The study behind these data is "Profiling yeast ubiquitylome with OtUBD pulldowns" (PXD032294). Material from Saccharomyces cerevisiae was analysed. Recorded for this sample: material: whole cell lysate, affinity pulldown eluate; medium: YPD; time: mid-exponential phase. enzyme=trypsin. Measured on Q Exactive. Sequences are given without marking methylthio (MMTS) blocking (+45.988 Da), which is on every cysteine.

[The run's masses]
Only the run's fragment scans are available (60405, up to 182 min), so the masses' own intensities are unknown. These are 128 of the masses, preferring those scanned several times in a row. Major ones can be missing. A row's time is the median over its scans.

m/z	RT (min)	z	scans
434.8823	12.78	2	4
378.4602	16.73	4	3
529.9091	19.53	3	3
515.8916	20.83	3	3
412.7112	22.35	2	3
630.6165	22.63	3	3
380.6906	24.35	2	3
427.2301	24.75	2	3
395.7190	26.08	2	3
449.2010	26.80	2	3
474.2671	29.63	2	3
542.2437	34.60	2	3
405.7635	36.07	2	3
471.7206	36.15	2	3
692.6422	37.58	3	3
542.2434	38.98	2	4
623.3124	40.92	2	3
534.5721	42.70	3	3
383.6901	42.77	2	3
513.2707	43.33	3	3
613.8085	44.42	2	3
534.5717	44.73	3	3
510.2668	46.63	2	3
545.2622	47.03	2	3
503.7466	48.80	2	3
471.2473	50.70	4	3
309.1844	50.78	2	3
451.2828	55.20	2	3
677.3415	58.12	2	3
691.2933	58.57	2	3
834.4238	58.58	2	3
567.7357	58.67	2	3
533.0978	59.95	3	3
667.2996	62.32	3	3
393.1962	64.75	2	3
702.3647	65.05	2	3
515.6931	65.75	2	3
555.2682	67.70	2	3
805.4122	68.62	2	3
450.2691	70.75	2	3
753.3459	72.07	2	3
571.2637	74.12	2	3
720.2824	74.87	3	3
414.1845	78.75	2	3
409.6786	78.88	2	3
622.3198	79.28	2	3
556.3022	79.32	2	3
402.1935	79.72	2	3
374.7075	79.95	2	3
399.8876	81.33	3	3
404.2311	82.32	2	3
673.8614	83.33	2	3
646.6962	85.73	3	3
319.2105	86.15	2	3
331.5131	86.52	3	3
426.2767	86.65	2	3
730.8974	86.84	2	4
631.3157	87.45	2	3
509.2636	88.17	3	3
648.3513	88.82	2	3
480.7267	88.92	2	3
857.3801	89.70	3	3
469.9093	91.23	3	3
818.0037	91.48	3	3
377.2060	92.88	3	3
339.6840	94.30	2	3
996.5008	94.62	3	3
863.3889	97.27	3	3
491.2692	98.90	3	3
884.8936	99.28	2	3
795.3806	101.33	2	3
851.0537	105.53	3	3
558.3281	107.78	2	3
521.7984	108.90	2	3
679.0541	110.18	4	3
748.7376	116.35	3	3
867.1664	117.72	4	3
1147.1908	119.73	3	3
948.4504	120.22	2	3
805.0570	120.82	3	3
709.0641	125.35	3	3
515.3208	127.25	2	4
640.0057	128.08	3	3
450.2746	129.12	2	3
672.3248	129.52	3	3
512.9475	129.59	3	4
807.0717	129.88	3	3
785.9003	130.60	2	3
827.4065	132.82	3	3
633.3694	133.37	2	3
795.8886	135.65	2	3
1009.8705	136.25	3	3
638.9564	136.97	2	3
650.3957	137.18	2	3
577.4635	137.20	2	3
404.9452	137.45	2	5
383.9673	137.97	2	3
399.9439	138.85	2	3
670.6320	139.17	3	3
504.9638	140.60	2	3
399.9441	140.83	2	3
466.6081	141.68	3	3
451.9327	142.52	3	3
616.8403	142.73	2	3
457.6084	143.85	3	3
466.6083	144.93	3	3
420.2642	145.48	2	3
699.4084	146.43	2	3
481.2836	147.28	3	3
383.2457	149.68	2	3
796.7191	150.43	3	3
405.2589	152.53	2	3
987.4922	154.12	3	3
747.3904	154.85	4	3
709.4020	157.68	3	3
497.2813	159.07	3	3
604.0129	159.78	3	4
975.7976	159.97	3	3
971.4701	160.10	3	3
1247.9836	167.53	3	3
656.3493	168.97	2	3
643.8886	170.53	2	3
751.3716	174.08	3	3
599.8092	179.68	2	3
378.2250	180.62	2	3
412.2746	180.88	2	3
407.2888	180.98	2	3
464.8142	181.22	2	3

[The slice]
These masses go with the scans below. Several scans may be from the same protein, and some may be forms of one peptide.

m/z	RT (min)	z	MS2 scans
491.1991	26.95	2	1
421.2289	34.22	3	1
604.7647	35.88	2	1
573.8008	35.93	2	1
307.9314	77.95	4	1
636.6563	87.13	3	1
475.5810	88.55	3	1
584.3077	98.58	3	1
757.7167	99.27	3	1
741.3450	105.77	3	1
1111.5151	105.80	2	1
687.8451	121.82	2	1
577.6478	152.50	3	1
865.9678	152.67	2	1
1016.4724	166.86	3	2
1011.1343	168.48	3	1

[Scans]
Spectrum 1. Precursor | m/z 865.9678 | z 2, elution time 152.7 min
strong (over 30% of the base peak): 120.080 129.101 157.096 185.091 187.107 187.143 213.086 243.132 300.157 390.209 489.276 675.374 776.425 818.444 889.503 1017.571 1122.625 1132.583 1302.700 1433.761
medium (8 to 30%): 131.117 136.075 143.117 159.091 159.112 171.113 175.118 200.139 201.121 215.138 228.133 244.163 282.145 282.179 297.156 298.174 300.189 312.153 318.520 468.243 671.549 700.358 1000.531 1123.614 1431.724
Peptide candidates:
* SVLEGIDQLTSVVSQR, confident
Assignments: 143.117 internal-GI-CO, 159.112 a2+, 171.113 internal-GI, 175.118 y1+, 187.107 b2+, 187.143 internal-LT-CO, 215.138 internal-LT, 243.132 internal-LE, 282.179 b3-H2O+, 300.189 b3+, 390.209 y3+, 468.243 b5-H2O+, 489.276 y4+, 675.374 y6+, 776.425 y7+, 889.503 y8+, 1000.531 y9-NH3+, 1017.571 y9+, 1132.583 y10+, 1302.700 y12+, 1431.724 y13+

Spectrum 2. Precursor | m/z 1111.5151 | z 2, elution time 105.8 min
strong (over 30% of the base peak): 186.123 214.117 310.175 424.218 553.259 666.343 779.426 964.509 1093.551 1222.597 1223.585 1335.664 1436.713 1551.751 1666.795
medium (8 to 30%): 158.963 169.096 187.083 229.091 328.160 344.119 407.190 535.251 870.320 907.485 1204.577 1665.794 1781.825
Peptide candidates:
* NVNNDNDTLEEGQILENYK, confident
Assignments: 186.123 a2+, 214.117 b2+, 229.091 internal-NN, 310.175 y2+, 328.160 b3+, 344.119 internal-NND, 407.190 y3-NH3+, 424.218 y3+, 535.251 y4-H2O+, 553.259 y4+, 666.343 y5+, 779.426 y6+, 870.320 b8-NH3+, 907.485 y7+, 964.509 y8+, 1093.551 y9+, 1204.577 y10-H2O+, 1222.597 y10+, 1335.664 y11+, 1436.713 y12+, 1551.751 y13+, 1665.794 y14+, 1666.795 y14+ isotope

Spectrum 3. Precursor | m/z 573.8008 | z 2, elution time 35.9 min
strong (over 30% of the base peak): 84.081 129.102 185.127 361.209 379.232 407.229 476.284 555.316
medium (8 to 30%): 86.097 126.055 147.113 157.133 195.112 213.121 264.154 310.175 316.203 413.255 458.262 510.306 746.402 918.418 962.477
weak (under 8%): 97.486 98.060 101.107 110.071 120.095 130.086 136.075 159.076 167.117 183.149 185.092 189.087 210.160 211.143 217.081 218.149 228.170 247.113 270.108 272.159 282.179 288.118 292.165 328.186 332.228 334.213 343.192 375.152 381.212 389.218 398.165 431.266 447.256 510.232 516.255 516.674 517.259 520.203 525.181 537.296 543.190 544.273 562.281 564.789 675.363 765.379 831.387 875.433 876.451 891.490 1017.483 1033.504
Peptide candidates:
* LASEAIDDGKK, confident
Assignments: 84.081 Imm-K-NH3, 86.097 Imm-L/I, 101.107 Imm-K, 129.102 y1-H2O+, 130.086 y1-NH3+, 147.113 y1+, 157.133 a2+, 167.117 b2-H2O+, 185.127 b2+, 272.159 b3+, 332.228 y3+, 447.256 y4+, 517.259 y10++, 544.273 y5-H2O+, 562.281 y5+, 564.789 p-H2O++, 675.363 y6+, 746.402 y7+, 875.433 y8+, 962.477 y9+, 1033.504 y10+

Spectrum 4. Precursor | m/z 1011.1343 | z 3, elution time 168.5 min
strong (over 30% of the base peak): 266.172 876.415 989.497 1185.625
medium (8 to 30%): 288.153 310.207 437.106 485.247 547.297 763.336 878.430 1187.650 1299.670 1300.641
Peptide candidates:
* EALGSMGNDAPLACLNENPVLLYDYFR, tentative
Assignments: 485.247 y3+, 763.336 y5+, 876.415 y6+, 989.497 y7+, 1185.625 y9+, 1299.670 y10+

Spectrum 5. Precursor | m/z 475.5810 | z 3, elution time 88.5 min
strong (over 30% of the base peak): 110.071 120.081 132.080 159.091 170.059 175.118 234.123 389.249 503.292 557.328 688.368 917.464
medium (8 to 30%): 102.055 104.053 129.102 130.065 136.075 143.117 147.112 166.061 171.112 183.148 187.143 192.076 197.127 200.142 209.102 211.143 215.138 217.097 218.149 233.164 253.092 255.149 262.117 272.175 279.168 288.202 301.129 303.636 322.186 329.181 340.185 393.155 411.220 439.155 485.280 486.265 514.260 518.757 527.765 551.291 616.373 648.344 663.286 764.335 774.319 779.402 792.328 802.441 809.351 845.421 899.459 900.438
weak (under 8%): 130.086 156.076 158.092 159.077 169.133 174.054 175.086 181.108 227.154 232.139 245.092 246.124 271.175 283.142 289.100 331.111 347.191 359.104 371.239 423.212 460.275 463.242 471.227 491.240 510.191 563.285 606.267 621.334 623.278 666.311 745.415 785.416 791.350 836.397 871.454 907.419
Peptide candidates:
* WLAHN[Deamidated]GEINTLR, confident
Assignments: 102.055 Imm-E, 110.071 Imm-H, 158.092 y1-NH3+, 159.091 Imm-W, 175.118 y1+, 271.175 y2-NH3+, 272.175 a2+, 288.202 y2+, 303.636 b5-NH3++, 322.186 internal-LAH, 329.181 internal-INT, 371.239 y3-H2O+, 389.249 y3+, 439.155 internal-HN[Deamidated]GE, 485.280 y4-H2O+, 486.265 y4-NH3+, 503.292 y4+, 518.757 y9-H2O++, 527.765 y9++, 563.285 y10++, 606.267 b5-NH3+, 616.373 y5+, 663.286 b6-NH3+, 745.415 y6+, 785.416 y7-NH3+, 791.350 b7-H2O+, 792.328 b7-NH3+, 802.441 y7+, 809.351 b7+, 899.459 y8-H2O+, 900.438 y8-NH3+, 917.464 y8+

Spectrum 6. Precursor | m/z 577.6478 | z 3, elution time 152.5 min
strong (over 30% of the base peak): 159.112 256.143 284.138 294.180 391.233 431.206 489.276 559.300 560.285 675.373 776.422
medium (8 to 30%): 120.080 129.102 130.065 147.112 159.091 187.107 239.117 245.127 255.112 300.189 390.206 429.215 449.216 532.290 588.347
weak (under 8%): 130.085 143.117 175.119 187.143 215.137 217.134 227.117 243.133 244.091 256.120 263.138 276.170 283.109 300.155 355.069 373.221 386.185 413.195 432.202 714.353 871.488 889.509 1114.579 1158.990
The same neutral mass as scan 1, at another charge and at about the same time. Shared peaks include that scan's b2+, b3+, y1+, y3+, y4+, y6+, y7+ and y8+.
Peptide candidates:
* SVLEGIDQLTSVVSQR, confident
Assignments: 159.112 a2+, 175.119 y1+, 187.107 b2+, 300.155 internal-LEG, 300.189 b3+, 390.206 y3+, 489.276 y4+, 588.347 y5+, 675.373 y6+, 714.353 b7+, 776.422 y7+, 871.488 y8-H2O+, 889.509 y8+, 1114.579 y10-H2O+

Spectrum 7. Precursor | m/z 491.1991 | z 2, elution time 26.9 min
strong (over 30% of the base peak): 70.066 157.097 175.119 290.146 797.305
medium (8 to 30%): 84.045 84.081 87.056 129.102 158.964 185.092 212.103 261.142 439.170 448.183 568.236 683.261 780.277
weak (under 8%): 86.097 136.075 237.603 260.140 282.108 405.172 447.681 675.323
Peptide candidates:
* SPNDYDDR, confident
Assignments: 70.066 Imm-P, 87.056 Imm-N, 136.075 Imm-Y, 157.097 a2+, 175.119 y1+, 185.092 b2+, 212.103 internal-PN, 282.108 b3-NH3+, 290.146 y2+, 405.172 y3+, 439.170 y7-NH3++, 447.681 y7++, 568.236 y4+, 683.261 y5+, 780.277 y6-NH3+, 797.305 y6+

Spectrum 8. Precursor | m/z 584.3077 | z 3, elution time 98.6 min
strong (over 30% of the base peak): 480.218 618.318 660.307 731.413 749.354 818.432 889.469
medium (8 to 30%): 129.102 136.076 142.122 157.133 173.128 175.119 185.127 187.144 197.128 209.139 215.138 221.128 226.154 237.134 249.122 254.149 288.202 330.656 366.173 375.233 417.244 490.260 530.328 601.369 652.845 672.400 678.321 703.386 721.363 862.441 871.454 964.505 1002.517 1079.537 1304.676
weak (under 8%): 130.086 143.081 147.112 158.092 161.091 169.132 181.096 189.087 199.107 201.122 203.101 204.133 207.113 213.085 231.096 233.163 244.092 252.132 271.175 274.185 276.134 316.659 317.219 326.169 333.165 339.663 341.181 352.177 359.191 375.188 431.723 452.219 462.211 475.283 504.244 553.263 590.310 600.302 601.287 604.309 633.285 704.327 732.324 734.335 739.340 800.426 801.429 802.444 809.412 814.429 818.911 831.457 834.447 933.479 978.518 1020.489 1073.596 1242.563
Peptide candidates:
* HVNEPTAIASLQDTVR, confident
Assignments: 157.133 internal-AI-CO, 158.092 y1-NH3+, 173.128 internal-SL-CO, 175.119 y1+, 181.096 internal-PT-H2O, 185.127 internal-AI, 199.107 internal-PT, 201.122 internal-SL, 209.139 a2+, 237.134 b2+, 244.092 internal-NE, 274.185 y2+, 330.656 b6-H2O++, 333.165 b3-H2O+, 339.663 b6++, 366.173 b7-H2O++, 375.233 y3+, 431.723 b8++, 462.211 b4-H2O+, 480.218 b4+, 490.260 y4+, 600.302 y5-H2O+, 601.287 y5-NH3+, 618.318 y5+, 660.307 b6-H2O+, 678.321 b6+, 721.363 a7+, 732.324 b7-NH3+, 749.354 b7+, 800.426 y7-H2O+, 818.432 y7+, 834.447 a8+, 862.441 b8+, 871.454 y8-H2O+, 889.469 y8+, 933.479 b9+, 1073.596 y10+

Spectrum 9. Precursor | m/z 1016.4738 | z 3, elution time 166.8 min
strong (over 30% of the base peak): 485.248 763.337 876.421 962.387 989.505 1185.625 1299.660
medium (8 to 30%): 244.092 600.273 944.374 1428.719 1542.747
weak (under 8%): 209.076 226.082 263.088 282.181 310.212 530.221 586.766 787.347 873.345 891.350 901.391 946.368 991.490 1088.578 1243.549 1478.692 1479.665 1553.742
Peptide candidates:
* EALGSM[Oxidation]GNDAPLACLNENPVLLYDYFR, confident
Assignments: 226.082 internal-NE-H2O, 244.092 internal-NE, 263.088 internal-CL, 282.181 internal-APL, 310.212 internal-PVL, 485.248 y3+, 600.273 y4+, 763.337 y5+, 873.345 b9-H2O+, 876.421 y6+, 891.350 b9+, 944.374 b10-H2O+, 962.387 b10+, 989.505 y7+, 1088.578 y8+, 1185.625 y9+, 1243.549 b13+, 1299.660 y10+, 1428.719 y11+, 1542.747 y12+

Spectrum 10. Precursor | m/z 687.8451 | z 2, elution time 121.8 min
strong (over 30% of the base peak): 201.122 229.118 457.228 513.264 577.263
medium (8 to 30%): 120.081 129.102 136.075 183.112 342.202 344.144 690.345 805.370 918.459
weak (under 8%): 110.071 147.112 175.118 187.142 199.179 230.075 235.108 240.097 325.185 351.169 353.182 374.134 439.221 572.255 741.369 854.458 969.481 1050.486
Peptide candidates:
* LDLDLDIPEM[Oxidation]GK, confident
Assignments: 129.102 y1-H2O+, 147.112 y1+, 201.122 a2+, 229.118 b2+, 342.202 b3+, 344.144 internal-DLD, 351.169 y3+, 439.221 b4-H2O+, 457.228 b4+, 513.264 y5-CH4SO+, 577.263 y5+, 690.345 y6+, 805.370 y7+, 854.458 y8-CH4SO+, 918.459 y8+, 969.481 y9-CH4SO+

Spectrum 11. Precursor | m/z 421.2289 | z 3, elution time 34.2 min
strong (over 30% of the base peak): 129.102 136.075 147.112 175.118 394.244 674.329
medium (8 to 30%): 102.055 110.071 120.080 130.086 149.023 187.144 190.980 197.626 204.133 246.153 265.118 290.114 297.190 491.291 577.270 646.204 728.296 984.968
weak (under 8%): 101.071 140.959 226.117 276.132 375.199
Peptide candidates:
* KPAPPPPGMQNK, confident
Assignments: 101.071 Imm-Q, 129.102 y1-H2O+, 130.086 y1-NH3+, 147.112 y1+, 197.626 b4++, 246.153 b5++, 297.190 b3+, 394.244 b4+, 491.291 b5+, 577.270 y5+, 674.329 y6+

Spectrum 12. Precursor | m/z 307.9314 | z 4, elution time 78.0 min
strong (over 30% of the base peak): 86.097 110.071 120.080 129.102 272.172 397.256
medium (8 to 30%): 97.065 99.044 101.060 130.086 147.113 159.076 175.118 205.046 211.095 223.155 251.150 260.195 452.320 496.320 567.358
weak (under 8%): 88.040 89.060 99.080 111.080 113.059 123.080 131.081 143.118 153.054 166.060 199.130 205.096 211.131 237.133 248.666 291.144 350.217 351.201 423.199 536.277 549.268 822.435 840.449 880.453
Peptide candidates:
* LKFGTDAVHLK, confident
Assignments: 86.097 Imm-L/I, 88.040 Imm-D, 110.071 Imm-H, 120.080 Imm-F, 129.102 y1-H2O+, 130.086 y1-NH3+, 131.081 internal-GT-CO, 147.113 y1+, 159.076 internal-GT, 199.130 y3++, 205.096 internal-FG, 223.155 internal-HL-CO, 237.133 internal-VH, 248.666 y4++, 251.150 internal-HL, 260.195 y2+, 350.217 internal-VHL, 397.256 y3+, 423.199 internal-DAVH, 496.320 y4+, 567.358 y5+, 822.435 y8-H2O+, 840.449 y8+

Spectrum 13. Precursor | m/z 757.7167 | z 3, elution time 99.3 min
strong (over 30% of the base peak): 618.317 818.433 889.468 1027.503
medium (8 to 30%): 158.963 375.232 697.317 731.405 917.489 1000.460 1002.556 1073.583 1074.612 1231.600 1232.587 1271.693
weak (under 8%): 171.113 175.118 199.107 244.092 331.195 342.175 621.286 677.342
Compared with scan 8, this peptide measures about 520.23 Da heavier. Shared peaks include that scan's y1+, y3+, y5+, y7+, y8+ and y10+. Shifted by that mass: scan 8's b4+ to 1000.460 (b9+ here).
Peptide candidates:
* DGGYKHVNEPTAIASLQDTVR, fairly confident
Assignments: 171.113 internal-PT-CO, 175.118 y1+, 199.107 internal-PT, 244.092 internal-NE, 375.232 y3+, 618.317 y5+, 731.405 y6+, 818.433 y7+, 889.468 y8+, 1000.460 b9+, 1002.556 y9+, 1073.583 y10+, 1271.693 y12+

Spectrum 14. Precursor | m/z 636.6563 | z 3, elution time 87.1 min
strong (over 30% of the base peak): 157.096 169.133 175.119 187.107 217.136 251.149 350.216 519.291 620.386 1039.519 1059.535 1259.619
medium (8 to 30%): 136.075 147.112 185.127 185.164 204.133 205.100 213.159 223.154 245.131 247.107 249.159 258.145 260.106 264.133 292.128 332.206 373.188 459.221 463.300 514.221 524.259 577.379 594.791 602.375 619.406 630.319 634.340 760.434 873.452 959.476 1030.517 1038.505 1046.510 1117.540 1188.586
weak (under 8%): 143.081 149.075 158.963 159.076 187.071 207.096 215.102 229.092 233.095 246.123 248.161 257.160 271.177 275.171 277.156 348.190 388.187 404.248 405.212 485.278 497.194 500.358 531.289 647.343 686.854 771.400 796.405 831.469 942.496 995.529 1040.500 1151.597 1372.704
Peptide candidates:
* IMQYIAAASSTHTESIGK, confident
Assignments: 136.075 Imm-Y, 147.112 y1+, 187.107 y2-NH3+, 204.133 y2+, 217.136 a2+, 245.131 b2+, 258.145 y5-H2O++, 348.190 internal-YIA, 373.188 b3+, 404.248 y4+, 405.212 internal-QYI, 594.791 y12++, 630.319 y13++, 634.340 y6+, 686.854 y14++, 771.400 y7+, 959.476 y9+, 1046.510 y10+, 1117.540 y11+, 1188.586 y12+, 1259.619 y13+, 1372.704 y14+

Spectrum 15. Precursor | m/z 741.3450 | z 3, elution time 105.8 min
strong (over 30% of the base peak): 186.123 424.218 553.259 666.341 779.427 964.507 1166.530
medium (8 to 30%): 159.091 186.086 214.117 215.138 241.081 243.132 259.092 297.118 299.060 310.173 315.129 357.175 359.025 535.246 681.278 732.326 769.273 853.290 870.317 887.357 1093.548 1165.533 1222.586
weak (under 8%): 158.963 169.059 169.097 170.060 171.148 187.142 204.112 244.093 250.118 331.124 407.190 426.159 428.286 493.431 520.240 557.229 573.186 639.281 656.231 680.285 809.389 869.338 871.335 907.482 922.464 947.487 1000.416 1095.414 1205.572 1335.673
The same neutral mass as scan 2, at another charge and at about the same time. Recurring here: that scan's y4+, y5+, y6+, y7+, y8+, y9+, y10+ and y11+.
Peptide candidates:
* NVNNDNDTLEEGQILENYK, confident
Assignments: 186.086 internal-GQ, 186.123 a2+, 187.142 internal-TL-CO, 214.117 b2+, 215.138 internal-TL, 241.081 internal-EE-H2O, 243.132 internal-LE, 244.093 internal-EN, 259.092 internal-EE, 297.118 internal-EGQ-H2O, 310.173 y2+, 315.129 internal-EGQ, 331.124 internal-NDT, 357.175 internal-LEN, 407.190 y3-NH3+, 424.218 y3+, 520.240 internal-LENY, 535.246 y4-H2O+, 553.259 y4+, 557.229 b5+, 666.341 y5+, 769.273 b7-NH3+, 779.427 y6+, 869.338 b8-H2O+, 870.317 b8-NH3+, 907.482 y7+, 947.487 y8-NH3+, 964.507 y8+, 1000.416 b9+, 1093.548 y9+, 1205.572 y10-NH3+, 1222.586 y10+, 1335.673 y11+

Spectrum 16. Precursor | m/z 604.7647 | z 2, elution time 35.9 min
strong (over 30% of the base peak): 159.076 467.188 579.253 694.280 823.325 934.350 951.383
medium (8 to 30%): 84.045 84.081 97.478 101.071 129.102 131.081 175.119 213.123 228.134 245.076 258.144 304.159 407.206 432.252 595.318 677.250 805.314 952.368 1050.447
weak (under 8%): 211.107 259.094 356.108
Peptide candidates:
* SAVQEN[Deamidated]GDTMR, confident
Assignments: 84.045 Imm-E-H2O, 101.071 Imm-Q, 131.081 a2+, 159.076 b2+, 175.119 y1+, 228.134 internal-VQ, 245.076 internal-EN[Deamidated], 258.144 b3+, 407.206 y3+, 467.188 y8-H2O++, 579.253 y5+, 677.250 y6-NH3+, 694.280 y6+, 805.314 y7-H2O+, 823.325 y7+, 934.350 y8-NH3+, 951.383 y8+, 1050.447 y9+

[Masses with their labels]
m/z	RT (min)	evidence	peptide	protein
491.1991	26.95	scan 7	SPNDYDDR	MYO5
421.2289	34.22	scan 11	KPAPPPPGMQNK	MYO5
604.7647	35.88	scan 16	SAVQEN[Deamidated]GDTMR	GLT1
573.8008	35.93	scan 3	LASEAIDDGKK	GLT1
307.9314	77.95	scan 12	LKFGTDAVHLK	EFM1
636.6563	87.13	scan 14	IMQYIAAASSTHTESIGK	MYO5
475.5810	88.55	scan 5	WLAHN[Deamidated]GEINTLR	GLT1
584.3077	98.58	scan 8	HVNEPTAIASLQDTVR	GLT1
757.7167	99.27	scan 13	DGGYKHVNEPTAIASLQDTVR	GLT1
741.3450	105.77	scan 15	NVNNDNDTLEEGQILENYK	GLT1
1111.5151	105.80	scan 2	NVNNDNDTLEEGQILENYK	GLT1
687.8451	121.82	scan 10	LDLDLDIPEM[Oxidation]GK	GLT1
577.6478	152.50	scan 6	SVLEGIDQLTSVVSQR	EFM1
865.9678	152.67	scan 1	SVLEGIDQLTSVVSQR	EFM1
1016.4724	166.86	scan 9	EALGSM[Oxidation]GNDAPLACLNENPVLLYDYFR	GLT1
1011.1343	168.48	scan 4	EALGSMGNDAPLACLNENPVLLYDYFR (uncertain)	GLT1, if the peptide is right

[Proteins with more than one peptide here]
- Scans 1, 6 and 12: 2 peptides of Protein-lysine N-methyltransferase EFM1 (EFM1, P38732). These scans cover residues 90-100 and 372-387 of its 585 residues.
- Scans 2, 3, 5, 8, 9, 10, 13, 15 and 16: 8 peptides of Glutamate synthase [NADH] (GLT1, Q12680). These scans cover residues 113-124, 287-298, 539-565, 661-671, 755-773, 864-884 and 977-987 of its 2145 residues. Scan 4 may belong here too.
- Scans 7, 11 and 14: 3 peptides of Myosin-5 (MYO5, Q04439). These scans cover residues 142-159, 613-620 and 1010-1021 of its 1219 residues.